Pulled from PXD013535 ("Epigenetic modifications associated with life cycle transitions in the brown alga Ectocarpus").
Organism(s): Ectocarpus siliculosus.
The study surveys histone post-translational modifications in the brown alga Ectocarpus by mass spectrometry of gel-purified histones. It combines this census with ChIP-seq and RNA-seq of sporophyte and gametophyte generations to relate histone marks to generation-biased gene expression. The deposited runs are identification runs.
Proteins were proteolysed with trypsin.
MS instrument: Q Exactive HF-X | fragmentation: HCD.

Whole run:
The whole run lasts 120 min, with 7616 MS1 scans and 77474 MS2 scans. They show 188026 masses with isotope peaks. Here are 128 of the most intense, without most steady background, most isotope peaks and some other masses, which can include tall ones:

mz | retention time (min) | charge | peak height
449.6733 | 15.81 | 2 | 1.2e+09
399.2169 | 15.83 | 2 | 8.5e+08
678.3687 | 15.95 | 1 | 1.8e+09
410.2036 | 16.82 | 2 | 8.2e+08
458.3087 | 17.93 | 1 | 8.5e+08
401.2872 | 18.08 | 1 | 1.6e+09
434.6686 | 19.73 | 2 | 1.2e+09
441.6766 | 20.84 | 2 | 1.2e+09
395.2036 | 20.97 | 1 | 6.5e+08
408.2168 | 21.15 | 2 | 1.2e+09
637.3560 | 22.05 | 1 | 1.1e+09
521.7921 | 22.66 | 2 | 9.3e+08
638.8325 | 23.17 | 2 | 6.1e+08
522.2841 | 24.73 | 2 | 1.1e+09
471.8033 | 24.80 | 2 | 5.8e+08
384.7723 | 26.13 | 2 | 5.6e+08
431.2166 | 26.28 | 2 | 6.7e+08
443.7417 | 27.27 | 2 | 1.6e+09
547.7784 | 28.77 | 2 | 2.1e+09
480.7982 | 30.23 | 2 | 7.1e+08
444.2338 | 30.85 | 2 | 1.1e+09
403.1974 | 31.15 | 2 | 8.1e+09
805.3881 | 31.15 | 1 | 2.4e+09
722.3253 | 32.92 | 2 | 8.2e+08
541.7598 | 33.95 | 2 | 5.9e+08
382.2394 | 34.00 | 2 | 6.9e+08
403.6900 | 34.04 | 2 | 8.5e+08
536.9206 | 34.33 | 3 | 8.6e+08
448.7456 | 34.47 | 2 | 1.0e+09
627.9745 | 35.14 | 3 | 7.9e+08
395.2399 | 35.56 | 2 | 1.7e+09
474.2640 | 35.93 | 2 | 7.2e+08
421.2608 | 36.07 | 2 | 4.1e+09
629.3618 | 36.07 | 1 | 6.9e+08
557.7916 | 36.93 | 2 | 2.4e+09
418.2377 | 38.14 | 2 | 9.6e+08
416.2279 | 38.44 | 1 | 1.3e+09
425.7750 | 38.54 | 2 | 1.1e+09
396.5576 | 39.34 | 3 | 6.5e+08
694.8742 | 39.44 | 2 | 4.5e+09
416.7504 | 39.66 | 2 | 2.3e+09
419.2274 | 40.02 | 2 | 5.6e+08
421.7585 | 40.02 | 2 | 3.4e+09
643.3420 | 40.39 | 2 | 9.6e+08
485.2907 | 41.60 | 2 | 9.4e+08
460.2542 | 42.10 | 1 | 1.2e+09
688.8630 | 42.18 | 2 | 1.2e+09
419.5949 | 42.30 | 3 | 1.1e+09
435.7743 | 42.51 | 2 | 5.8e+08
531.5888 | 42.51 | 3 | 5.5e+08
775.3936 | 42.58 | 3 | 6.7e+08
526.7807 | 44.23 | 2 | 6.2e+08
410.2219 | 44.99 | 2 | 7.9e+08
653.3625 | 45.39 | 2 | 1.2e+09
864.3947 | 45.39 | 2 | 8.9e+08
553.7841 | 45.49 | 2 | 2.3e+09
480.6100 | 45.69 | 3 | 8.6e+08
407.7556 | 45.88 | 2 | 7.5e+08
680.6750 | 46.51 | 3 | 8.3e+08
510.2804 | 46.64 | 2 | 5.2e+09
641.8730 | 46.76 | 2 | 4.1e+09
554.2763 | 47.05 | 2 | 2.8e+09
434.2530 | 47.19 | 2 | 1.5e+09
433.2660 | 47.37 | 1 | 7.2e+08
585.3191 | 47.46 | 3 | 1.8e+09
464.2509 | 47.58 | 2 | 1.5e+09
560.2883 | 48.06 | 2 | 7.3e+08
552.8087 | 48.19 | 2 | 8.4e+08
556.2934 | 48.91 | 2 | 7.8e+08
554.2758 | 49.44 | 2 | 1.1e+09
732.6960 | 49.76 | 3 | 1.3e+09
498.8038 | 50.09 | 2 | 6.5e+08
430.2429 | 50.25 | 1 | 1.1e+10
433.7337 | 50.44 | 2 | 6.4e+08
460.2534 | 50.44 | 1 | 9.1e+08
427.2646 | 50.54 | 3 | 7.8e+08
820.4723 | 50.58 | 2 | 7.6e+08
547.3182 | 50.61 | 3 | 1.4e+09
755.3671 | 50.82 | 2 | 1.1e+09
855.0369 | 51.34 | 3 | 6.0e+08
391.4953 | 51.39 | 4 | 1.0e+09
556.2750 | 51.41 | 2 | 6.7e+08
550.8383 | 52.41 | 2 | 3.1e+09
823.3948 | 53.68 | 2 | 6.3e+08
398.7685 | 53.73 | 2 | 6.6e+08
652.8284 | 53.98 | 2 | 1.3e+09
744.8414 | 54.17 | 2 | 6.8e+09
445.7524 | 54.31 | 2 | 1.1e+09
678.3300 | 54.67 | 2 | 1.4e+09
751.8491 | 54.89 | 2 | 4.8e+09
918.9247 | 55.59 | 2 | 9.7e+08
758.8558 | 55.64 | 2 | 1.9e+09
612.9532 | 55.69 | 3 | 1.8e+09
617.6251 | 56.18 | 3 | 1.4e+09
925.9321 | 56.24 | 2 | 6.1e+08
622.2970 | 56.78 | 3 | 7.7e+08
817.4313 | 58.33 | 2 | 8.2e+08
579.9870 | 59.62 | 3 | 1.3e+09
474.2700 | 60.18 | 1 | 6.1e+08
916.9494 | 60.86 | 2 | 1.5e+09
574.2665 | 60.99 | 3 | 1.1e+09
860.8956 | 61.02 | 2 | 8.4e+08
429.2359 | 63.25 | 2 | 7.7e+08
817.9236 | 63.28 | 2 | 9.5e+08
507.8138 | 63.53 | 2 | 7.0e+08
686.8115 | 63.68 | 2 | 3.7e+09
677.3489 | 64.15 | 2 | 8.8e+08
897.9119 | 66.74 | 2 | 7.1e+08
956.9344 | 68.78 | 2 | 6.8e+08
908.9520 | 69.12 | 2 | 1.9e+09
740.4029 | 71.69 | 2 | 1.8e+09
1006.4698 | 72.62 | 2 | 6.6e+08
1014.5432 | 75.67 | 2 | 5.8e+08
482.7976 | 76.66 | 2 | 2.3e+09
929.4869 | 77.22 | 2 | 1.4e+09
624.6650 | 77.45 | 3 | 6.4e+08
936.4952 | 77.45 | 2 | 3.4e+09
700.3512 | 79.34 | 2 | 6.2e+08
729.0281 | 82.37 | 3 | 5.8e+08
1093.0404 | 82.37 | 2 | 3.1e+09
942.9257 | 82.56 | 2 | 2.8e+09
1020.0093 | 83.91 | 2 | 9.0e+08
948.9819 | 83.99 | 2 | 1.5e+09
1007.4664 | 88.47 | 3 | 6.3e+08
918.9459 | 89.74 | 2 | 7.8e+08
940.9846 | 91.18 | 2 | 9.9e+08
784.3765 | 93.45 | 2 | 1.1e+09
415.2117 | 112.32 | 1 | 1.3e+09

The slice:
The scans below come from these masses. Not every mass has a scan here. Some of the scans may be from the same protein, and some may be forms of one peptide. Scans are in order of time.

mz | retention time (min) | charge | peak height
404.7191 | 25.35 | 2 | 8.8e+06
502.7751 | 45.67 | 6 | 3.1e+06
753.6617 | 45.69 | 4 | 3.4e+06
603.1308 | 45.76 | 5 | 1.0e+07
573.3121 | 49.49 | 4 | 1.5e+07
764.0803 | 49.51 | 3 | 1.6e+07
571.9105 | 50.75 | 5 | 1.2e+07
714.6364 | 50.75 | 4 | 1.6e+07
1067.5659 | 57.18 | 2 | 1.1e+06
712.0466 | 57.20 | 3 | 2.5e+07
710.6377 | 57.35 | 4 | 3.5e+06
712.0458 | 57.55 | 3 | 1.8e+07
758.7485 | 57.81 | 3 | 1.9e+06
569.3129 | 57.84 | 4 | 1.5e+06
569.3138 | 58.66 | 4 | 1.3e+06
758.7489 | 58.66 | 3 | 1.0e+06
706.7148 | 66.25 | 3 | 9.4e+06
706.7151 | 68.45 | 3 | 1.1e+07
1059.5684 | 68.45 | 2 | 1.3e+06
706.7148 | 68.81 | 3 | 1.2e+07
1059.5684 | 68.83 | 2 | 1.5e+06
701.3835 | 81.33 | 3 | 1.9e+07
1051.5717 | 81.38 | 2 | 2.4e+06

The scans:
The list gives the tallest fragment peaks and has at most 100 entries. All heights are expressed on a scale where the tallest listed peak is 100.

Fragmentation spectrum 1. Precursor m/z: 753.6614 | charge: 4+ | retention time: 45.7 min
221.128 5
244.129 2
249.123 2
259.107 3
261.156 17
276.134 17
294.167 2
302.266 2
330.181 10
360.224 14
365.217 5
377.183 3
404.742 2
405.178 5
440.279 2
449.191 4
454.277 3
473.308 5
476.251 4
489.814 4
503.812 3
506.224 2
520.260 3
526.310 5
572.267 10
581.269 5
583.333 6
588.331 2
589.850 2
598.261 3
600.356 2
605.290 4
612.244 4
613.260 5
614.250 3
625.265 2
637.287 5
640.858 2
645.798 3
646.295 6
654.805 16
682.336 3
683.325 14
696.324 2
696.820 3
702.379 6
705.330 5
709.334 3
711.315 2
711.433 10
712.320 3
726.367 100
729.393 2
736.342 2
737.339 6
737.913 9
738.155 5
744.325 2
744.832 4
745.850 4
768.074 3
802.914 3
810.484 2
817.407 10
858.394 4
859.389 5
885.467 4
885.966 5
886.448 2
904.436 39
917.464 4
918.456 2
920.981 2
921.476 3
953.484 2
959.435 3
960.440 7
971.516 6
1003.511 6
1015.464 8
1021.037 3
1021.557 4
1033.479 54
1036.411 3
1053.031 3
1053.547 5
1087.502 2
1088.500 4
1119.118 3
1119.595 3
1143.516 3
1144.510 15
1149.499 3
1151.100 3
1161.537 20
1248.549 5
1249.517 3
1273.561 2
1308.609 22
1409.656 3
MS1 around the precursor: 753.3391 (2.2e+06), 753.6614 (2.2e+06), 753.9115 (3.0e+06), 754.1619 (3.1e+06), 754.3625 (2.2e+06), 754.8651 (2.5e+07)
Proposed peptide: RANIAGKPVVTATQM[Oxidation]LESM[Oxidation]IKNPRPTR
Confidence: 90%
Runners-up: none found
Source protein: Pyruvate kinase (Esi_0349_0012, D7FYR2)
Peak labels:
729.393 → y12++
802.914 → y13++
917.464 → y15++
1003.511 → y17++
1053.031 → y18++
702.379 → y18+++
1151.100 → y20++
526.310 → b5
583.333 → b6
711.433 → b7
404.742 → b8++
454.277 → b9++
503.812 → b10++
589.850 → b12++
885.467 → y15-CH4SO++
971.516 → y17-CH4SO++
885.966 → y15-CH4SO++ isotope

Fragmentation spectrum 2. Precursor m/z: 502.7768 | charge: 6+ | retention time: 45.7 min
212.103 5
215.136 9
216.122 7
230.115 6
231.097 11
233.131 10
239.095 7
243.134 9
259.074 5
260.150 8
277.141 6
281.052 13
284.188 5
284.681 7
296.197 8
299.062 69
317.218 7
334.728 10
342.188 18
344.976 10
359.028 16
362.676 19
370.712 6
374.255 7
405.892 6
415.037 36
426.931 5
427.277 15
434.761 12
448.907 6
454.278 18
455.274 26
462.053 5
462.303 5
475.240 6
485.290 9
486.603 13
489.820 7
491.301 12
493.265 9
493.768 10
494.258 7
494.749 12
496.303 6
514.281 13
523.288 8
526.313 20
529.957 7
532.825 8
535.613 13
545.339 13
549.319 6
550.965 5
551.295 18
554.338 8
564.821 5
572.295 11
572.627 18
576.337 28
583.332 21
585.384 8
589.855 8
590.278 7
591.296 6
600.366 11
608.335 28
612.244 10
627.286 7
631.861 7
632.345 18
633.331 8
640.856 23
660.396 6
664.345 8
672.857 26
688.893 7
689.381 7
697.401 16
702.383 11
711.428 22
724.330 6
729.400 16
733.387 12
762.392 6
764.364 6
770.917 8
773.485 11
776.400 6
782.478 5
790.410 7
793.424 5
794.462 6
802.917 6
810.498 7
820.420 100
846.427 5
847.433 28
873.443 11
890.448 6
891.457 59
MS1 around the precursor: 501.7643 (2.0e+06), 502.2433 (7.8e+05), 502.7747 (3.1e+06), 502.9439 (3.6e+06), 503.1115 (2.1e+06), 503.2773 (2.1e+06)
The same neutral mass as scan 1, in a different charge state and at about the same time. The peaks in common include scan 1's b5, b6, b7, b9++, b12++, y12++ and y13++.
Proposed peptide: RANIAGKPVVTATQM[Oxidation]LESM[Oxidation]IKNPRPTR
Confidence: 99%
Runners-up: none found
Source protein: Pyruvate kinase (Esi_0349_0012, D7FYR2)
Peak labels:
370.712 → y6++
434.761 → y7++
491.301 → y8++
564.821 → y9++
608.335 → y10++
405.892 → y10+++
672.857 → y11++
448.907 → y11+++
729.400 → y12++
486.603 → y12+++
802.917 → y13++
535.613 → y13+++
342.188 → b3
455.274 → b4
526.313 → b5
583.332 → b6
711.428 → b7
454.278 → b9++
554.338 → b11++
589.855 → b12++
532.825 → y9-CH4SO++
576.337 → y10-CH4SO++
640.856 → y11-CH4SO++
664.345 → y11-NH3++
697.401 → y12-CH4SO++
770.917 → y13-CH4SO++
631.861 → b13-NH3++
427.277 → a4
296.197 → PVV internal
496.303 → KNPR internal
Another precursor seems to contribute: IASTWEGIK, 2+, precursor 502.77. Ions: y3 317.218, y5 632.345, y6 733.387, y7 820.420, y8 891.457

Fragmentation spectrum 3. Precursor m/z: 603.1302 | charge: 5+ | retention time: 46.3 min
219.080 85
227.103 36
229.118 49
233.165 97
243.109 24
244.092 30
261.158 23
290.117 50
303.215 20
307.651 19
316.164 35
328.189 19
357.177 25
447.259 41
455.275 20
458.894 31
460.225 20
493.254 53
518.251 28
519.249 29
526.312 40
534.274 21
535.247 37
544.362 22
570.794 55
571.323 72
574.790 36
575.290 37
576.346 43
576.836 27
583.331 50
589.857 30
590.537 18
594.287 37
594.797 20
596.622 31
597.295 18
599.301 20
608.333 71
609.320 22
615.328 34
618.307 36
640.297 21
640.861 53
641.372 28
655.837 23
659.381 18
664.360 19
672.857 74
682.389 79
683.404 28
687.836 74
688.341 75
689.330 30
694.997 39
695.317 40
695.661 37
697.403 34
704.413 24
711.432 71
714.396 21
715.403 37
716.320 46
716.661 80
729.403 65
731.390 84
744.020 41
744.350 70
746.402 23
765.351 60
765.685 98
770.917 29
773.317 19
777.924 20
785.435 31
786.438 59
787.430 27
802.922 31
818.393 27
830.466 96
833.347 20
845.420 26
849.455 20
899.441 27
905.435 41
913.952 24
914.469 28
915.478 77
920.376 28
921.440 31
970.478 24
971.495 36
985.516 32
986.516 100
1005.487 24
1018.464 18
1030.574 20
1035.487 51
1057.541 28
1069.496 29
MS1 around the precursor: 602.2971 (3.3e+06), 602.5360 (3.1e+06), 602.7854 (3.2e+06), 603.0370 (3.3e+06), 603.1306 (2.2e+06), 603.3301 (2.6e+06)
The same neutral mass as scan 1, at another charge. Recurring here: that scan's b5, b6, b7, b12++, y12++ and y13++.
Proposed peptide: RANIAGKPVVTATQM[Oxidation]LESM[Oxidation]IKNPRPTR
Confidence: 90%
Runners-up: none found
Source protein: Pyruvate kinase (Esi_0349_0012, D7FYR2)
Peak labels:
608.333 → y10++
672.857 → y11++
729.403 → y12++
802.922 → y13++
455.275 → b4
526.312 → b5
583.331 → b6
711.432 → b7
589.857 → b12++
704.413 → b14++
777.924 → b15++
640.861 → y11-CH4SO++
697.403 → y12-CH4SO++
770.917 → y13-CH4SO++

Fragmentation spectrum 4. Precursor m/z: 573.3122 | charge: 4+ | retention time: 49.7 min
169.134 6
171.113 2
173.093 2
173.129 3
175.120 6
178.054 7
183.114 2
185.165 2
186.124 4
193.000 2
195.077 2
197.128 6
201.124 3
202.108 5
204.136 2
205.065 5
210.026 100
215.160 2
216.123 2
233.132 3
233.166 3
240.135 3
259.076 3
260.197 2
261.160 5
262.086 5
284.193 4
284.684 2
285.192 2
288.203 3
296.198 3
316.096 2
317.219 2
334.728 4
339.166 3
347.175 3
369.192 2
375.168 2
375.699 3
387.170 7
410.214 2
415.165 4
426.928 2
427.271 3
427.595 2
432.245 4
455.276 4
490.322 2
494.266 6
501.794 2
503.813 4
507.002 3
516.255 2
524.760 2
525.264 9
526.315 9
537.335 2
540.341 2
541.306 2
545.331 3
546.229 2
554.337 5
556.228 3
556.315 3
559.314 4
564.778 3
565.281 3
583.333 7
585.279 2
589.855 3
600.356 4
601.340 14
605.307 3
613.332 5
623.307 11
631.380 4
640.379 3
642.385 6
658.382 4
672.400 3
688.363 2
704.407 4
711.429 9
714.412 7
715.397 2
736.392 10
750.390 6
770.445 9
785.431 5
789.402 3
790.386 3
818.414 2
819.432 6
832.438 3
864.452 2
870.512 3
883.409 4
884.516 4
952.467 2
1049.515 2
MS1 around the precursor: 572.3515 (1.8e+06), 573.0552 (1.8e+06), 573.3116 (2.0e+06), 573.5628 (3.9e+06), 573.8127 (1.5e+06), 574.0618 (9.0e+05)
Compared with scan 3, the neutral mass is about 721.39 Da lighter. Shared peaks include that scan's b4, b5, b6, b7, b12++ and b14++.
Proposed peptide: RANIAGKPVVTATQM[Oxidation]LESM[Oxidation]IK
Confidence: 99%
Runners-up: none found
Source protein: Pyruvate kinase (Esi_0349_0012, D7FYR2)
Peak labels:
260.197 → y2
494.266 → y4
623.307 → y5
736.392 → y6
688.363 → y19+++
455.276 → b4
526.315 → b5
583.333 → b6
711.429 → b7
503.813 → b10++
554.337 → b11++
589.855 → b12++
640.379 → b13++
704.407 → b14++
559.314 → y5-CH4SO
819.432 → y7-CH4SO
545.331 → b11-H2O++
631.380 → b13-H2O++

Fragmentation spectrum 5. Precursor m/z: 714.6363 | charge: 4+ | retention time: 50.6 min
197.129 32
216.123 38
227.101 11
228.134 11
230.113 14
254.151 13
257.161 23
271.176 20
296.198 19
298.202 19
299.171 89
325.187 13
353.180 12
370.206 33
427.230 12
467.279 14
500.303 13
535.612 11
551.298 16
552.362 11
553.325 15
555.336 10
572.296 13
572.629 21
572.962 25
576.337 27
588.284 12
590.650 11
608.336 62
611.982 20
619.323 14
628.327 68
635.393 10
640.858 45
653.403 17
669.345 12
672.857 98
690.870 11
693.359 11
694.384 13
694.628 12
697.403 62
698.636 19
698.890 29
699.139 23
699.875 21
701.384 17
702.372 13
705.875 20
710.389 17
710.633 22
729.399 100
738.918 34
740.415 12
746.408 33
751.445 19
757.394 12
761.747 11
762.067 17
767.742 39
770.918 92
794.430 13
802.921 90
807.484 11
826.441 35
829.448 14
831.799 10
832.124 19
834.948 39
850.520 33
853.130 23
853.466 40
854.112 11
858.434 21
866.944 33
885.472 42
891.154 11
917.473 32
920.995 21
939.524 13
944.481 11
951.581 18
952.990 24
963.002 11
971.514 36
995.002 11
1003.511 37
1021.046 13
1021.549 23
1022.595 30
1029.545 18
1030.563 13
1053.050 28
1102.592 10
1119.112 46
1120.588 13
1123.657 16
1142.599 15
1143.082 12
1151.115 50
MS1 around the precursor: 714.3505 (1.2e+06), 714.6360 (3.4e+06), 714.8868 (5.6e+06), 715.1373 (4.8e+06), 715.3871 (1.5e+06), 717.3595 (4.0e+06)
Against scan 3, the neutral mass is about 156.10 Da lighter. The peaks in common include that scan's y10++, y11++, y12++ and y13++. Moved by the same mass, divided by the ion's charge: that scan's b4 to 299.171 (b3 here), b5 to 370.206 (b4 here), b6 to 427.230 (b5 here), b15++ to 699.875 (b14++ here).
Proposed peptide: ANIAGKPVVTATQM[Oxidation]LESM[Oxidation]IKNPRPTR
Confidence: 99%
Runners-up: none found
Source protein: Pyruvate kinase (Esi_0349_0012, D7FYR2)
Peak labels:
740.415 → y6
608.336 → y10++
672.857 → y11++
729.399 → y12++
802.921 → y13++
535.612 → y13+++
866.944 → y14++
917.473 → y15++
611.982 → y15+++
952.990 → y16++
1003.511 → y17++
669.345 → y17+++
1053.050 → y18++
702.372 → y18+++
1102.592 → y19++
1151.115 → y20++
767.742 → y20+++
829.448 → y22+++
853.130 → y23+++
299.171 → b3
370.206 → b4
427.230 → b5
751.445 → b8
850.520 → b9
1022.595 → b11
1123.657 → b12
699.875 → b14++
576.337 → y10-CH4SO++
640.858 → y11-CH4SO++
697.403 → y12-CH4SO++
770.918 → y13-CH4SO++
834.948 → y14-CH4SO++
858.434 → y14-NH3++
885.472 → y15-CH4SO++
920.995 → y16-CH4SO++
944.481 → y16-NH3++
971.514 → y17-CH4SO++
995.002 → y17-NH3++
1021.046 → y18-CH4SO++
1119.112 → y20-CH4SO++
1142.599 → y20-NH3++
353.180 → b4-NH3
467.279 → b10-H2O++
553.325 → b12-H2O++
690.870 → b14-H2O++
271.176 → a3
698.636 → precursor-CH4SO++++
710.389 → precursor-NH3++++
197.129 → PV internal
228.134 → NI internal
230.113 → TQ internal
257.161 → AGK internal
296.198 → PVV internal
698.890 → precursor-CH4SO++++ isotope
699.139 → precursor-CH4SO++++ 2nd isotope
853.466 → y23+++ isotope
1021.549 → y18-CH4SO++ isotope

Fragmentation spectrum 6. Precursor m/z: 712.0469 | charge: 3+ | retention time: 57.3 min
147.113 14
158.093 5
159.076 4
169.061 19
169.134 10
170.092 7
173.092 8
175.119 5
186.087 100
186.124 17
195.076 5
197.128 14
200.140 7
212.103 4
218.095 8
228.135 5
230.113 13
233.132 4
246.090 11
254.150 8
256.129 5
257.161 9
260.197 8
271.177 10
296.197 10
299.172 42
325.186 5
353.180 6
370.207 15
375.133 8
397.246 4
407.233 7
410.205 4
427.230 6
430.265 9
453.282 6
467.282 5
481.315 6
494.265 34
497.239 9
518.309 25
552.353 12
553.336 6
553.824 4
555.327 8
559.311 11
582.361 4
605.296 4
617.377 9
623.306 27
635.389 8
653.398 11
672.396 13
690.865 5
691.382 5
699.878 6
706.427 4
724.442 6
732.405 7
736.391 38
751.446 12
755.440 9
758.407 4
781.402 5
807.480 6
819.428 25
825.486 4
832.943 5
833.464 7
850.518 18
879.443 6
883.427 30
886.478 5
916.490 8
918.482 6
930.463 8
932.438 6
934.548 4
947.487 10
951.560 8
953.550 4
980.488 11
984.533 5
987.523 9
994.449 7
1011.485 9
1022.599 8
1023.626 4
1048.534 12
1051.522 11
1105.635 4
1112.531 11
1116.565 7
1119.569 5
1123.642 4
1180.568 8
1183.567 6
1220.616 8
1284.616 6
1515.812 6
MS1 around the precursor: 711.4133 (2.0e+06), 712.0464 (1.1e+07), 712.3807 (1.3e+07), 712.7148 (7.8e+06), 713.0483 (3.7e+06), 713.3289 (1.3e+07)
Compared with scan 4, this peptide measures about 156.10 Da lighter. Recurring here: that scan's y2, y4, y5 and y6. Moved by the same mass: scan 4's b4 to 299.172 (b3 here), b5 to 370.207 (b4 here), b6 to 427.230 (b5 here), b7 to 555.327 (b6 here).
Proposed peptide: ANIAGKPVVTATQM[Oxidation]LESM[Oxidation]IK
Confidence: 99%
Runners-up: none found
Source protein: Pyruvate kinase (Esi_0349_0012, D7FYR2)
Peak labels:
147.113 → y1
260.197 → y2
407.233 → y3
494.265 → y4
623.306 → y5
736.391 → y6
883.427 → y7
1011.485 → y8
1112.531 → y9
1183.567 → y10
1284.616 → y11
918.482 → y17++
186.087 → b2
299.172 → b3
370.207 → b4
427.230 → b5
555.327 → b6
751.446 → b8
850.518 → b9
951.560 → b10
1022.599 → b11
1123.642 → b12
699.878 → b14++
430.265 → y4-CH4SO
559.311 → y5-CH4SO
605.296 → y5-H2O
672.396 → y6-CH4SO
819.428 → y7-CH4SO
947.487 → y8-CH4SO
994.449 → y8-NH3
497.239 → y8-H2O++
1048.534 → y9-CH4SO
1119.569 → y10-CH4SO
1220.616 → y11-CH4SO
1515.812 → y14-CH4SO
781.402 → y14-H2O++
169.061 → b2-NH3
353.180 → b4-NH3
410.205 → b5-NH3
467.282 → b10-H2O++
1105.635 → b12-H2O
690.865 → b14-H2O++
158.093 → a2
271.177 → a3
169.134 → PV-CO internal
173.092 → TA internal
186.124 → GK internal
197.128 → PV internal
200.140 → NI-CO internal
212.103 → TQ-H2O internal
228.135 → NI internal
230.113 → TQ internal
257.161 → AGK internal
296.197 → PVV internal
397.246 → PVVT internal

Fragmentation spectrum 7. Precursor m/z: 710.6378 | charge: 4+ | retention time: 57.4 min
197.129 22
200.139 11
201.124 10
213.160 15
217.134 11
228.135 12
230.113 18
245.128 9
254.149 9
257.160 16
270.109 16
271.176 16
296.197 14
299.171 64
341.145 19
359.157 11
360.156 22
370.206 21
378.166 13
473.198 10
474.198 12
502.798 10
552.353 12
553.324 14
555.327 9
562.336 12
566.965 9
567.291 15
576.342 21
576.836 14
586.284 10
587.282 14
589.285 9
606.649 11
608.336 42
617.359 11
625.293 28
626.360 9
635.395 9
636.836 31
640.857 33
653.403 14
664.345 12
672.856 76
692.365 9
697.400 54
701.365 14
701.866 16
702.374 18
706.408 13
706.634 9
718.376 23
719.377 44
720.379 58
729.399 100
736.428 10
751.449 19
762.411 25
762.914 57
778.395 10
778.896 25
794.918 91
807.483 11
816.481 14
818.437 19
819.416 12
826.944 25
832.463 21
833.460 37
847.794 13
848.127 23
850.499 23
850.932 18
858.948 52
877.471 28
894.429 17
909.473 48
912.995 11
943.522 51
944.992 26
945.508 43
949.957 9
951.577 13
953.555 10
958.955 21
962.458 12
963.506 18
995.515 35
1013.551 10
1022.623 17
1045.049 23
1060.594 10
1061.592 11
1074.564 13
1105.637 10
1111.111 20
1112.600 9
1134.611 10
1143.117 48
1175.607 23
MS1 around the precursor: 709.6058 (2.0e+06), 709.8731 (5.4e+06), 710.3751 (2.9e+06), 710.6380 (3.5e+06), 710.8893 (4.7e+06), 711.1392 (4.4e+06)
Relative to scan 5, the neutral mass is about 15.99 Da lighter. Shared peaks include that scan's b3, b4, b8, y10++, y11++ and y12++. Shifted by that mass, divided by the ion's charge: scan 5's y13++ to 794.918, y14++ to 858.948, y15++ to 909.473, y15+++ to 606.649, y16++ to 944.992.
Proposed peptide: ANIAGKPVVTATQMLESM[Oxidation]IKNPRPTR
Confidence: 90%
Runners-up: none found
Source protein: Pyruvate kinase (Esi_0349_0012, D7FYR2)
Peak labels:
608.336 → y10++
672.856 → y11++
729.399 → y12++
794.918 → y13++
858.948 → y14++
909.473 → y15++
606.649 → y15+++
944.992 → y16++
995.515 → y17++
1045.049 → y18++
1143.117 → y20++
762.411 → y20+++
847.794 → y23+++
299.171 → b3
370.206 → b4
555.327 → b6
751.449 → b8
626.360 → b13++
640.857 → y11-CH4SO++
664.345 → y11-NH3++
697.400 → y12-CH4SO++
826.944 → y14-CH4SO++
877.471 → y15-CH4SO++
912.995 → y16-CH4SO++
1111.111 → y20-CH4SO++
502.798 → b11-H2O++
1105.637 → b12-H2O
553.324 → b12-H2O++
271.176 → a3
197.129 → PV internal
200.139 → NI-CO internal
201.124 → VT internal
228.135 → NI internal
230.113 → TQ internal
257.160 → AGK internal
296.197 → PVV internal
848.127 → y23+++ isotope

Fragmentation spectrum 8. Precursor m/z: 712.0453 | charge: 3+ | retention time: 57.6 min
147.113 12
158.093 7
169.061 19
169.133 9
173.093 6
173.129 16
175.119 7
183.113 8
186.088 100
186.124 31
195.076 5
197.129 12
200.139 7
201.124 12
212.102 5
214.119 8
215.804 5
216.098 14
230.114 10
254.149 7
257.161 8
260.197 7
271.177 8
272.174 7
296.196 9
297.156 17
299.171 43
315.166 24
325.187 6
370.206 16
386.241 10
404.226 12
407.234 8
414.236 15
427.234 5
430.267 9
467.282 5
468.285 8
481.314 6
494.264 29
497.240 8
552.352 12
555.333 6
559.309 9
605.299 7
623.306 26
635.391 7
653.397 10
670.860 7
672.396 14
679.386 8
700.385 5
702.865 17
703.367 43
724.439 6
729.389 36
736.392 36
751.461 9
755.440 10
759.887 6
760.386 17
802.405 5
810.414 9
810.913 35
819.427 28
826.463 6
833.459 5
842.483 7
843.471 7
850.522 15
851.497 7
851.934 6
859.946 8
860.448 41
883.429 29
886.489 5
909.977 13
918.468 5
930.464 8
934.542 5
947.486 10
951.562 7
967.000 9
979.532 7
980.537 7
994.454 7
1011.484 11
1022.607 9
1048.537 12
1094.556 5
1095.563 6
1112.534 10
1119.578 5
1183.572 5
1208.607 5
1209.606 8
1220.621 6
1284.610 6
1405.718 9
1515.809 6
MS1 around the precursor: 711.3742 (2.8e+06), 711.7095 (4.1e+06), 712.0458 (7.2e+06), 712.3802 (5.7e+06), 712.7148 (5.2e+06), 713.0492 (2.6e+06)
Same precursor as scan 6 and at about the same time. Recurring here: that scan's y4, y5, y6, y7, y8, y9, y10 and y11.
Proposed peptide: ANIAGKPVVTATQM[Oxidation]LESM[Oxidation]IK
Confidence: 99%
Runners-up: none found
Source protein: Pyruvate kinase (Esi_0349_0012, D7FYR2)
Peak labels:
147.113 → y1
260.197 → y2
407.234 → y3
494.264 → y4
623.306 → y5
736.392 → y6
883.429 → y7
1011.484 → y8
1112.534 → y9
1183.572 → y10
1284.610 → y11
186.088 → b2
299.171 → b3
370.206 → b4
427.234 → b5
555.333 → b6
850.522 → b9
951.562 → b10
1022.607 → b11
430.267 → y4-CH4SO
559.309 → y5-CH4SO
605.299 → y5-H2O
672.396 → y6-CH4SO
819.427 → y7-CH4SO
947.486 → y8-CH4SO
994.454 → y8-NH3
497.240 → y8-H2O++
1048.537 → y9-CH4SO
1119.578 → y10-CH4SO
1220.621 → y11-CH4SO
1515.809 → y14-CH4SO
909.977 → y17-NH3++
169.061 → b2-NH3
934.542 → b10-NH3
467.282 → b10-H2O++
158.093 → a2
271.177 → a3
257.161 → AGK internal
296.196 → PVV internal
468.285 → PVVTA internal

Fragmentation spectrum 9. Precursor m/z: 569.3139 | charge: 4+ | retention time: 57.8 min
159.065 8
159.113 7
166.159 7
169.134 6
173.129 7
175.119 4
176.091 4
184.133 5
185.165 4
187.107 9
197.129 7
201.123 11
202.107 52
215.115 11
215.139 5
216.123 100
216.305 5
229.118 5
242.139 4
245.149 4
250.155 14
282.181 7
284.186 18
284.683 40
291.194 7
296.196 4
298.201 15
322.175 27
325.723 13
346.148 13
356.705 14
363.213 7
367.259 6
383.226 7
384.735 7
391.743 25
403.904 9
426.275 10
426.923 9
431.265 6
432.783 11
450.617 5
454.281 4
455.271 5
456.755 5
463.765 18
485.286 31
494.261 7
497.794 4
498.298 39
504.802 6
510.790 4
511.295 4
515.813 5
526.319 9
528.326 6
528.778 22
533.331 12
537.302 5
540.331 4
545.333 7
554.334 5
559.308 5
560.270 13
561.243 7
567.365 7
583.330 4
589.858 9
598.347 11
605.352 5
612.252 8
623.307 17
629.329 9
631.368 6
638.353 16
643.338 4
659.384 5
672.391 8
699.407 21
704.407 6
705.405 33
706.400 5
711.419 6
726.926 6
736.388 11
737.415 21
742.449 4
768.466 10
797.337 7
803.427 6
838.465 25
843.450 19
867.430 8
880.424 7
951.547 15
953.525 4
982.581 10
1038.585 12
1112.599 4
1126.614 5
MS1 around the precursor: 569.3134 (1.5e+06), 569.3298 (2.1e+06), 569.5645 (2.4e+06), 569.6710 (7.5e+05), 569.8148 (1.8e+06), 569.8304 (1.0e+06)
Compared with scan 4, this peptide measures about 15.99 Da lighter. The peaks in common include that scan's b6, b7, b11++, b12++, b14++, y4, y5 and y6.
Proposed peptide: RANIAGKPVVTATQMLESM[Oxidation]IK
Confidence: 90%
Runners-up: none found
Source protein: Pyruvate kinase (Esi_0349_0012, D7FYR2)
Peak labels:
494.261 → y4
623.307 → y5
736.388 → y6
867.430 → y7
455.271 → b4
583.330 → b6
711.419 → b7
454.281 → b9++
554.334 → b11++
589.858 → b12++
704.407 → b14++
559.308 → y5-CH4SO
803.427 → y7-CH4SO
545.333 → b11-H2O++
631.368 → b13-H2O++
Another precursor seems to contribute: VSLTVTAATFK, 2+, precursor 569.33. Ions: b2 187.107, y5 537.302, y6 638.353, b7 672.391, y7 737.415, y8 838.465, y9 951.547, y10 1038.585

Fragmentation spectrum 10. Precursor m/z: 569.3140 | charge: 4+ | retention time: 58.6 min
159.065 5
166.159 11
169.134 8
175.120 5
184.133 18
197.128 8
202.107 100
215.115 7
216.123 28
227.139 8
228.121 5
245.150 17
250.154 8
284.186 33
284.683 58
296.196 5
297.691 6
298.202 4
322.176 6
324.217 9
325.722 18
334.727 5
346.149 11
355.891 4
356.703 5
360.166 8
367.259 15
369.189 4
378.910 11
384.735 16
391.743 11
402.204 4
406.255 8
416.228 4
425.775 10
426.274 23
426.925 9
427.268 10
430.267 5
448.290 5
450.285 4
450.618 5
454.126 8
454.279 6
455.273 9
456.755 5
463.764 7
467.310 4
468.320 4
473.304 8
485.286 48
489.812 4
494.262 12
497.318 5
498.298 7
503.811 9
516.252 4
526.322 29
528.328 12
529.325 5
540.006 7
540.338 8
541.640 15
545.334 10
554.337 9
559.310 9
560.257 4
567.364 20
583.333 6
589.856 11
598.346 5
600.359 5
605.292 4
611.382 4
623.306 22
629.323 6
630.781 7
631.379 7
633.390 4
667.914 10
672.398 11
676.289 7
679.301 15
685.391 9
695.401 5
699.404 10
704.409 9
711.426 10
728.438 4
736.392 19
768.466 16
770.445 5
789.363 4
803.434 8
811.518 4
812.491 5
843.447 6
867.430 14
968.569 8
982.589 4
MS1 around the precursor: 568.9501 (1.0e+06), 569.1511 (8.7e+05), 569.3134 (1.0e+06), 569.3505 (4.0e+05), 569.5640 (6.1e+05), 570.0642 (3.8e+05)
The same precursor as scan 9. The peaks in common include scan 9's b9++, b11++, b12++, b14++, y4, y5, y6 and y7.
Proposed peptide: RANIAGKPVVTATQMLESM[Oxidation]IK
Confidence: 99%
Runners-up: none found
Source protein: Pyruvate kinase (Esi_0349_0012, D7FYR2)
Peak labels:
494.262 → y4
623.306 → y5
736.392 → y6
867.430 → y7
455.273 → b4
583.333 → b6
711.426 → b7
454.279 → b9++
503.811 → b10++
554.337 → b11++
589.856 → b12++
704.409 → b14++
430.267 → y4-CH4SO
559.310 → y5-CH4SO
605.292 → y5-H2O
672.398 → y6-CH4SO
803.434 → y7-CH4SO
545.334 → b11-H2O++
631.379 → b13-H2O++
695.401 → b14-H2O++

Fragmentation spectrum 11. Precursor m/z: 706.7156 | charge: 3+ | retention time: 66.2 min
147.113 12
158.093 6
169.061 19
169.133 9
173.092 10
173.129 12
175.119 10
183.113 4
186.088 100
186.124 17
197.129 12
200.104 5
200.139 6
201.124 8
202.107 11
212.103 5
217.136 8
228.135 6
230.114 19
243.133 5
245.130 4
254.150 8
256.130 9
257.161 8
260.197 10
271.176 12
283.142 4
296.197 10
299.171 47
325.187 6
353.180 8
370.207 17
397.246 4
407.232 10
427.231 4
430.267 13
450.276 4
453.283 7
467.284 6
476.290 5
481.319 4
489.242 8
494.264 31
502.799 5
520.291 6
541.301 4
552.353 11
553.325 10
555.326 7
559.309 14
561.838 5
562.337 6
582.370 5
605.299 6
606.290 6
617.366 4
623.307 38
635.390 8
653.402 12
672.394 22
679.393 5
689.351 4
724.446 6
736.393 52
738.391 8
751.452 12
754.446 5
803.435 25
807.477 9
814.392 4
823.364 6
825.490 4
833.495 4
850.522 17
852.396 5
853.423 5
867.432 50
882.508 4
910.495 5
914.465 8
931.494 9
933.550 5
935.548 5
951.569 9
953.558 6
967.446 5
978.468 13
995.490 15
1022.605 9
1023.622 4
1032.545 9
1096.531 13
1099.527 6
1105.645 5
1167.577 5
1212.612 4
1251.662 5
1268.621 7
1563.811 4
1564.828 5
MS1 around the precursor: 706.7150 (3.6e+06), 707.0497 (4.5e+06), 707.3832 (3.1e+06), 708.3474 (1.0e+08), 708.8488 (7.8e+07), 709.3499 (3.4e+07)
Compared with scan 8, the neutral mass is about 15.99 Da lighter. Shared peaks include that scan's b10, b11, y1, y2, y3, y4, y5 and y6. Shifted by that mass: scan 8's y7 to 867.432, y8 to 995.490, y9 to 1096.531, y10 to 1167.577, y11 to 1268.621.
Proposed peptide: ANIAGKPVVTATQMLESM[Oxidation]IK
Confidence: 99%
Runners-up: none found
Source protein: Pyruvate kinase (Esi_0349_0012, D7FYR2)
Peak labels:
147.113 → y1
260.197 → y2
407.232 → y3
494.264 → y4
623.307 → y5
736.393 → y6
867.432 → y7
995.490 → y8
1096.531 → y9
1167.577 → y10
1268.621 → y11
1563.811 → y14
910.495 → y17++
186.088 → b2
299.171 → b3
370.207 → b4
427.231 → b5
555.326 → b6
751.452 → b8
850.522 → b9
951.569 → b10
476.290 → b10++
1022.605 → b11
430.267 → y4-CH4SO
559.309 → y5-CH4SO
605.299 → y5-H2O
672.394 → y6-CH4SO
803.435 → y7-CH4SO
931.494 → y8-CH4SO
978.468 → y8-NH3
489.242 → y8-H2O++
1032.545 → y9-CH4SO
169.061 → b2-NH3
353.180 → b4-NH3
833.495 → b9-NH3
933.550 → b10-H2O
467.284 → b10-H2O++
502.799 → b11-H2O++
1105.645 → b12-H2O
553.325 → b12-H2O++
158.093 → a2
271.176 → a3
169.133 → PV-CO internal
173.092 → TA internal
173.129 → VT-CO internal
183.113 → VT-H2O internal
186.124 → GK internal
197.129 → PV internal
200.139 → NI-CO internal
201.124 → VT internal
212.103 → TQ-H2O internal
228.135 → NI internal
230.114 → TQ internal
243.133 → LE internal
257.161 → AGK internal
296.197 → PVV internal
397.246 → PVVT internal
1564.828 → y14 isotope

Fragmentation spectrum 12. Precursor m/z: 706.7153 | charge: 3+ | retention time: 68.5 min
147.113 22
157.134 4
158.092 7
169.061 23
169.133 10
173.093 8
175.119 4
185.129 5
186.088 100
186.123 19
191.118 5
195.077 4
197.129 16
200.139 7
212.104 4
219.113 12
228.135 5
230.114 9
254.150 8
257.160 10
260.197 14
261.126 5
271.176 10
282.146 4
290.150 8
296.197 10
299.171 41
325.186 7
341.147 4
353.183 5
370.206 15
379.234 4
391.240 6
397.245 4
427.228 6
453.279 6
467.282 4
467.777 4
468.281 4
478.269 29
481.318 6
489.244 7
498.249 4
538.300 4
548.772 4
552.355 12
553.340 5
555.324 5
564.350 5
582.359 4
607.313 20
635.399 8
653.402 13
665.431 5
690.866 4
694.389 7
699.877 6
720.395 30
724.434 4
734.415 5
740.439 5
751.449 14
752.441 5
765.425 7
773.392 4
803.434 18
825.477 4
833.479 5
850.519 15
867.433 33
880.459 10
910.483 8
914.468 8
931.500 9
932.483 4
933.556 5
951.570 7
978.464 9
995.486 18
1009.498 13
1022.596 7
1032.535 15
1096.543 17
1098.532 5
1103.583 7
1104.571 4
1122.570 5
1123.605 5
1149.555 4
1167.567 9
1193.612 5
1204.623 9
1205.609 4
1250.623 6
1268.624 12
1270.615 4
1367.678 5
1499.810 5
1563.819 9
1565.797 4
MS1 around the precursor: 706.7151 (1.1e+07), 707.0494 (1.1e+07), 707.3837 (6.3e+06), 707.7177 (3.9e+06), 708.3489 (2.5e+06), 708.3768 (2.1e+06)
Same precursor as scan 11, but 2 min later. A modification may sit on another residue here, which would move the fragments between the two sites. The peaks in common include scan 11's y2, y7, y8, y9, y10, y11, y14 and y17++.
Proposed peptide: ANIAGKPVVTATQM[Oxidation]LESMIK
Confidence: 99%
Runners-up: none found
Source protein: Pyruvate kinase (Esi_0349_0012, D7FYR2)
Peak labels:
147.113 → y1
260.197 → y2
391.240 → y3
478.269 → y4
607.313 → y5
720.395 → y6
867.433 → y7
995.486 → y8
498.249 → y8++
1096.543 → y9
548.772 → y9++
1167.567 → y10
1268.624 → y11
1367.678 → y12
1563.819 → y14
910.483 → y17++
186.088 → b2
299.171 → b3
370.206 → b4
427.228 → b5
555.324 → b6
751.449 → b8
850.519 → b9
951.570 → b10
1022.596 → b11
699.877 → b14++
803.434 → y7-CH4SO
978.464 → y8-NH3
489.244 → y8-H2O++
1032.535 → y9-CH4SO
1103.583 → y10-CH4SO
1149.555 → y10-H2O
1204.623 → y11-CH4SO
1250.623 → y11-H2O
1499.810 → y14-CH4SO
773.392 → y14-H2O++
169.061 → b2-NH3
282.146 → b3-NH3
353.183 → b4-NH3
538.300 → b6-NH3
734.415 → b8-NH3
833.479 → b9-NH3
933.556 → b10-H2O
467.282 → b10-H2O++
467.777 → b10-NH3++
690.866 → b14-H2O++
158.092 → a2
271.176 → a3
157.134 → IA-CO internal
169.133 → PV-CO internal
173.093 → TA internal
185.129 → IA internal
186.123 → GK internal
197.129 → PV internal
200.139 → NI-CO internal
212.104 → TQ-H2O internal
228.135 → NI internal
230.114 → TQ internal
257.160 → AGK internal
261.126 → M[Oxidation]L internal
296.197 → PVV internal
397.245 → PVVT internal
468.281 → PVVTA internal
Another precursor seems to contribute: FAALEDAGVYISR, 2+, precursor 706.36. Ions: y1 175.119, b2 219.113, b3 290.150, y6 694.389, y7 765.425, y8 880.459, y9 1009.498, y11 1193.612

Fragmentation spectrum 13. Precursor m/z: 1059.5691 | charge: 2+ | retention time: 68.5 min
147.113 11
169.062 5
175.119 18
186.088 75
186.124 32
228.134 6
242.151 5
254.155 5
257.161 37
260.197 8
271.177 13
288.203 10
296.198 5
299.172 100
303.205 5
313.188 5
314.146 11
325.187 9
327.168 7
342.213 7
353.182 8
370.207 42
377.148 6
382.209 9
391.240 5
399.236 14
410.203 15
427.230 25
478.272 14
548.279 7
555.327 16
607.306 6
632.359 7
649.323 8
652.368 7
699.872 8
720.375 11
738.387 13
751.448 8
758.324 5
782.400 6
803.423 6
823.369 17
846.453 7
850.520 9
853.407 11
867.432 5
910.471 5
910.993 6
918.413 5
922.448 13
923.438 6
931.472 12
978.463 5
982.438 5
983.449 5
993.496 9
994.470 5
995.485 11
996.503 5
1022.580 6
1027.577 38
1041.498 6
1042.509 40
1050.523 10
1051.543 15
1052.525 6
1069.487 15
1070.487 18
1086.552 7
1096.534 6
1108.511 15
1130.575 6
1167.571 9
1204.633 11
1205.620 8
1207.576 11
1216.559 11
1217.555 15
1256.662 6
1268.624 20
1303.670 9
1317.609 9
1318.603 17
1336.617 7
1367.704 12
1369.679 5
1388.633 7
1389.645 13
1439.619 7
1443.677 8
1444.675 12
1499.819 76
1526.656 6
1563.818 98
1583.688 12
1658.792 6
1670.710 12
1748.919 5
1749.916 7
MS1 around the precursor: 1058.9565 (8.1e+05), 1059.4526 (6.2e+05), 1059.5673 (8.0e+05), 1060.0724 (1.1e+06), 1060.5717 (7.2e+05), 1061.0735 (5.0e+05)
The same neutral mass as scan 12, in a different charge state and at about the same time. Recurring here: that scan's y7, y8, y9, y10, y11, y12, y14 and y17++.
Proposed peptide: ANIAGKPVVTATQM[Oxidation]LESMIK
Confidence: 99%
Runners-up: none found
Source protein: Pyruvate kinase (Esi_0349_0012, D7FYR2)
Peak labels:
147.113 → y1
260.197 → y2
391.240 → y3
478.272 → y4
607.306 → y5
867.432 → y7
995.485 → y8
1096.534 → y9
1167.571 → y10
1268.624 → y11
1367.704 → y12
1563.818 → y14
782.400 → y14++
846.453 → y15++
1748.919 → y16
910.471 → y17++
186.088 → b2
299.172 → b3
370.207 → b4
427.230 → b5
555.327 → b6
652.368 → b7
751.448 → b8
850.520 → b9
1022.580 → b11
699.872 → b14++
978.463 → y8-NH3
1204.633 → y11-CH4SO
1499.819 → y14-CH4SO
169.062 → b2-NH3
353.182 → b4-NH3
410.203 → b5-NH3
271.177 → a3
342.213 → a4
399.236 → a5
1027.577 → precursor-CH4SO++
186.124 → GK internal
228.134 → NI internal
242.151 → IAG internal
257.161 → AGK internal
296.198 → PVV internal
377.148 → TQM[Oxidation] internal
1749.916 → y16 isotope

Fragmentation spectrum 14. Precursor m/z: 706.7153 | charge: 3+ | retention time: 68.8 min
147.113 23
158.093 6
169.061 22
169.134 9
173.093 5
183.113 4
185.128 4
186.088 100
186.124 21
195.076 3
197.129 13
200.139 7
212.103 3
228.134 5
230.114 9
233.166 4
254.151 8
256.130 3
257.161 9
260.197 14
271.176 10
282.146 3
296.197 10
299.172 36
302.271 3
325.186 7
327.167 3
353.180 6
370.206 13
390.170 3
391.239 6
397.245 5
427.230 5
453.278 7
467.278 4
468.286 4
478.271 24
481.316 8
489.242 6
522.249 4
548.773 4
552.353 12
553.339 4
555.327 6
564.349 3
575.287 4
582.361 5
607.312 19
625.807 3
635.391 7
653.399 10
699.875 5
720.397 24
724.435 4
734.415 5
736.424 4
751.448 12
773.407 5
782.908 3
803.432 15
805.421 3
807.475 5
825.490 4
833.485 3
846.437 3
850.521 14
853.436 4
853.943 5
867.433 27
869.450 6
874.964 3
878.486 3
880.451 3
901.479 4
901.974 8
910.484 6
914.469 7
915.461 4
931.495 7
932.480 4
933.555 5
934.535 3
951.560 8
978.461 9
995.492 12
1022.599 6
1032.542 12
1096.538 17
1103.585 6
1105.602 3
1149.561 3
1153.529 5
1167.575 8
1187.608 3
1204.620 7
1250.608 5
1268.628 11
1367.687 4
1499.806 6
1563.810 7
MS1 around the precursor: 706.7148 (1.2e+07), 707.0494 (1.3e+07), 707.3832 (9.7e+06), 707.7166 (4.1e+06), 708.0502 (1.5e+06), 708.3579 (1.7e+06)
Same precursor as scan 12 and at about the same time. The peaks in common include scan 12's y8, y9, y9++, y10, y11, y12, y14 and y17++.
Proposed peptide: ANIAGKPVVTATQM[Oxidation]LESMIK
Confidence: 99%
Runners-up: none found
Source protein: Pyruvate kinase (Esi_0349_0012, D7FYR2)
Peak labels:
147.113 → y1
260.197 → y2
391.239 → y3
478.271 → y4
607.312 → y5
720.397 → y6
867.433 → y7
995.492 → y8
1096.538 → y9
548.773 → y9++
1167.575 → y10
1268.628 → y11
1367.687 → y12
1563.810 → y14
874.964 → y16++
910.484 → y17++
186.088 → b2
299.172 → b3
370.206 → b4
427.230 → b5
555.327 → b6
751.448 → b8
850.521 → b9
951.560 → b10
1022.599 → b11
699.875 → b14++
803.432 → y7-CH4SO
931.495 → y8-CH4SO
978.461 → y8-NH3
489.242 → y8-H2O++
1032.542 → y9-CH4SO
1103.585 → y10-CH4SO
1149.561 → y10-H2O
575.287 → y10-H2O++
1204.620 → y11-CH4SO
1250.608 → y11-H2O
625.807 → y11-H2O++
1499.806 → y14-CH4SO
773.407 → y14-H2O++
878.486 → y17-CH4SO++
901.479 → y17-H2O++
901.974 → y17-NH3++
169.061 → b2-NH3
282.146 → b3-NH3
353.180 → b4-NH3
734.415 → b8-NH3
833.485 → b9-NH3
933.555 → b10-H2O
934.535 → b10-NH3
467.278 → b10-H2O++
158.093 → a2
271.176 → a3
169.134 → PV-CO internal
173.093 → TA internal
185.128 → IA internal
186.124 → GK internal
197.129 → PV internal
200.139 → NI-CO internal
212.103 → TQ-H2O internal
228.134 → NI internal
230.114 → TQ internal
257.161 → AGK internal
296.197 → PVV internal
390.170 → M[Oxidation]LE internal
397.245 → PVVT internal

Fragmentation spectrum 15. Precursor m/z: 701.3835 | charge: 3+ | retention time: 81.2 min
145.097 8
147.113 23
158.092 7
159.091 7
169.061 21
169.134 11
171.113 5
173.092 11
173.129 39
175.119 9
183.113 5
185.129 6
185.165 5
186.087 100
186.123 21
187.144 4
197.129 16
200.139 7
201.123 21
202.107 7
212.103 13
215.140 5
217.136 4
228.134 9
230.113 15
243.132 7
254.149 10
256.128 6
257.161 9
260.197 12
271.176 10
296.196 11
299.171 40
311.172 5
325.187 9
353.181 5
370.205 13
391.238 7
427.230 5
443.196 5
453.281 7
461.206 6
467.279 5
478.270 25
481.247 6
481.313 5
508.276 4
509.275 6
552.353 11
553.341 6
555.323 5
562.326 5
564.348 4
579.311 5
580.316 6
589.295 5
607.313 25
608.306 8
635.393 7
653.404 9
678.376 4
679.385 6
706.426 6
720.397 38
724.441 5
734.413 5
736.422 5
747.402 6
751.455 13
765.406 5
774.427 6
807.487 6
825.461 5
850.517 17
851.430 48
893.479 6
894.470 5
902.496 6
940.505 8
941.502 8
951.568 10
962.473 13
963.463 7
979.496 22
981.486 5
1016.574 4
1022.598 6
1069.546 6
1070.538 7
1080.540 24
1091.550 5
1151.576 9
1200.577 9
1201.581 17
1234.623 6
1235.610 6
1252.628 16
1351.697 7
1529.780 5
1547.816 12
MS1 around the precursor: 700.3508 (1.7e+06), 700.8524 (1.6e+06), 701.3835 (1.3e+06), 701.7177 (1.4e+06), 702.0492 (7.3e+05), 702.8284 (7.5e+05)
Against scan 13, this peptide measures about 15.99 Da lighter. The peaks in common include that scan's b6, b9, b11, y1, y2, y3, y4 and y5. Moved by the same mass: scan 13's y7 to 851.430, y8 to 979.496, y9 to 1080.540, y10 to 1151.576, y11 to 1252.628.
Proposed peptide: ANIAGKPVVTATQMLESMIK
Confidence: 99%
Runners-up: none found
Source protein: Pyruvate kinase (Esi_0349_0012, D7FYR2)
Peak labels:
147.113 → y1
260.197 → y2
391.238 → y3
478.270 → y4
607.313 → y5
720.397 → y6
851.430 → y7
979.496 → y8
1080.540 → y9
1151.576 → y10
1252.628 → y11
1351.697 → y12
1547.816 → y14
902.496 → y17++
186.087 → b2
299.171 → b3
370.205 → b4
427.230 → b5
555.323 → b6
850.517 → b9
951.568 → b10
1022.598 → b11
562.326 → b12++
962.473 → y8-NH3
481.247 → y8-H2O++
1234.623 → y11-H2O
1235.610 → y11-NH3
765.406 → y14-H2O++
893.479 → y17-H2O++
169.061 → b2-NH3
353.181 → b4-NH3
734.413 → b8-NH3
467.279 → b10-H2O++
158.092 → a2
271.176 → a3
145.097 → TA-CO internal
169.134 → PV-CO internal
173.092 → TA internal
173.129 → VT-CO internal
183.113 → VT-H2O internal
185.129 → IA internal
186.123 → GK internal
197.129 → PV internal
200.139 → NI-CO internal
201.123 → VT internal
212.103 → TQ-H2O internal
215.140 → LE-CO internal
228.134 → NI internal
230.113 → TQ internal
243.132 → LE internal
257.161 → AGK internal
296.196 → PVV internal
461.206 → MLES internal

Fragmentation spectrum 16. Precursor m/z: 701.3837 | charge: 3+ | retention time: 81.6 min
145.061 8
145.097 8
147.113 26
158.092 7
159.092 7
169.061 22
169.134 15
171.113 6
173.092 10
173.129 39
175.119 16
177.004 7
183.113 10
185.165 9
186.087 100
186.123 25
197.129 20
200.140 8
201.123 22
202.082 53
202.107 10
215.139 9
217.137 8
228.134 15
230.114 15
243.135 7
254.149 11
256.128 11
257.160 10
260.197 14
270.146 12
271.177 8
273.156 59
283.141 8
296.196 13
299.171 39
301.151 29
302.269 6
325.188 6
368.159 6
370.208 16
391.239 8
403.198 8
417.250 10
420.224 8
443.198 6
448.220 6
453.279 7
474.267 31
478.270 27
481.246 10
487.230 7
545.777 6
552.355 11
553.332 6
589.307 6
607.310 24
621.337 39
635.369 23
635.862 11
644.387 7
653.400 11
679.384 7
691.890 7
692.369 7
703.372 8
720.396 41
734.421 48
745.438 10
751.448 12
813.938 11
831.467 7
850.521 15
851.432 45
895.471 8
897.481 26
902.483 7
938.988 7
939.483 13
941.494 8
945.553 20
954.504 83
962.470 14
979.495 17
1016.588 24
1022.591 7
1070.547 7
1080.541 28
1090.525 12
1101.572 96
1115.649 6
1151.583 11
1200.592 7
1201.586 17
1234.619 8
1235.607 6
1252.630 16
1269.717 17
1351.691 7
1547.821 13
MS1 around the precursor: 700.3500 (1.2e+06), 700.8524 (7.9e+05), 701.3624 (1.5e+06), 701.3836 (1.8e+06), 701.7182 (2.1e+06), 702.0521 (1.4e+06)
The same precursor as scan 15 and at about the same time. Recurring here: scan 15's y7, y8, y9, y10, y11, y12, y14 and y17++.
Proposed peptide: ANIAGKPVVTATQMLESMIK
Confidence: 99%
Runners-up: none found
Source protein: Pyruvate kinase (Esi_0349_0012, D7FYR2)
Peak labels:
147.113 → y1
260.197 → y2
391.239 → y3
478.270 → y4
607.310 → y5
720.396 → y6
851.432 → y7
979.495 → y8
1080.541 → y9
1151.583 → y10
1252.630 → y11
1351.691 → y12
1547.821 → y14
902.483 → y17++
186.087 → b2
299.171 → b3
370.208 → b4
751.448 → b8
850.521 → b9
1022.591 → b11
589.307 → y5-H2O
703.372 → y6-NH3
962.470 → y8-NH3
481.246 → y8-H2O++
1234.619 → y11-H2O
1235.607 → y11-NH3
169.061 → b2-NH3
734.421 → b8-NH3
417.250 → b9-NH3++
158.092 → a2
271.177 → a3
257.160 → AGK internal
296.196 → PVV internal
Another precursor seems to contribute: SGGVFGYLFGGGGVK, 2+, precursor 701.36. Ions: b2 145.061, b3 202.082, b4 301.151, b5 448.220, y6 474.267, y7 621.337, y9 897.481, y10 954.504, y11 1101.572

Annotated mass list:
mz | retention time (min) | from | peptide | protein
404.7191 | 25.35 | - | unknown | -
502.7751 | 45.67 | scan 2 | RANIAGKPVVTATQM[Oxidation]LESM[Oxidation]IKNPRPTR | Pyruvate kinase (D7FYR2)
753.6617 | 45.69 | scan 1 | RANIAGKPVVTATQM[Oxidation]LESM[Oxidation]IKNPRPTR | Pyruvate kinase (D7FYR2)
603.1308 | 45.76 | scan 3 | RANIAGKPVVTATQM[Oxidation]LESM[Oxidation]IKNPRPTR | Pyruvate kinase (D7FYR2)
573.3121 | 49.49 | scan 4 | RANIAGKPVVTATQM[Oxidation]LESM[Oxidation]IK | Pyruvate kinase (D7FYR2)
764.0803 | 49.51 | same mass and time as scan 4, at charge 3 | RANIAGKPVVTATQM[Oxidation]LESM[Oxidation]IK | Pyruvate kinase (D7FYR2)
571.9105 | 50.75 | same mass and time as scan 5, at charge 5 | ANIAGKPVVTATQM[Oxidation]LESM[Oxidation]IKNPRPTR | Pyruvate kinase (D7FYR2)
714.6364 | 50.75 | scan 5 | ANIAGKPVVTATQM[Oxidation]LESM[Oxidation]IKNPRPTR | Pyruvate kinase (D7FYR2)
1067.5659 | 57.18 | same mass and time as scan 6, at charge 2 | ANIAGKPVVTATQM[Oxidation]LESM[Oxidation]IK | Pyruvate kinase (D7FYR2)
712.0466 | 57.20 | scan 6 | ANIAGKPVVTATQM[Oxidation]LESM[Oxidation]IK | Pyruvate kinase (D7FYR2)
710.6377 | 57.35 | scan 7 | ANIAGKPVVTATQMLESM[Oxidation]IKNPRPTR | Pyruvate kinase (D7FYR2)
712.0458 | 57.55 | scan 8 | ANIAGKPVVTATQM[Oxidation]LESM[Oxidation]IK | Pyruvate kinase (D7FYR2)
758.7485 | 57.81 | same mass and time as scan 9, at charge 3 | RANIAGKPVVTATQMLESM[Oxidation]IK | Pyruvate kinase (D7FYR2)
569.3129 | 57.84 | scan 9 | RANIAGKPVVTATQMLESM[Oxidation]IK | Pyruvate kinase (D7FYR2)
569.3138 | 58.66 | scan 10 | RANIAGKPVVTATQMLESM[Oxidation]IK | Pyruvate kinase (D7FYR2)
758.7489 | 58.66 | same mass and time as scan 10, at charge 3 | RANIAGKPVVTATQMLESM[Oxidation]IK | Pyruvate kinase (D7FYR2)
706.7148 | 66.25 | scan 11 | ANIAGKPVVTATQMLESM[Oxidation]IK | Pyruvate kinase (D7FYR2)
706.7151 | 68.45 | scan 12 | ANIAGKPVVTATQM[Oxidation]LESMIK | Pyruvate kinase (D7FYR2)
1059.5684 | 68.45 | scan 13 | ANIAGKPVVTATQM[Oxidation]LESMIK | Pyruvate kinase (D7FYR2)
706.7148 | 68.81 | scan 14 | ANIAGKPVVTATQM[Oxidation]LESMIK | Pyruvate kinase (D7FYR2)
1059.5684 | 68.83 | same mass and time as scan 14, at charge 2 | ANIAGKPVVTATQM[Oxidation]LESMIK | Pyruvate kinase (D7FYR2)
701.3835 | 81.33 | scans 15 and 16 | ANIAGKPVVTATQMLESMIK | Pyruvate kinase (D7FYR2)
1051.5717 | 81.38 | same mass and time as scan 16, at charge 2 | ANIAGKPVVTATQMLESMIK | Pyruvate kinase (D7FYR2)

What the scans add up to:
- Scans 1, 2, 3, 4, 5, 6, 7, 8, 9, 10, 11, 12, 13, 14, 15 and 16: 4 peptides of Pyruvate kinase (Esi_0349_0012, D7FYR2). These scans cover residues 289-315 of its 504 residues.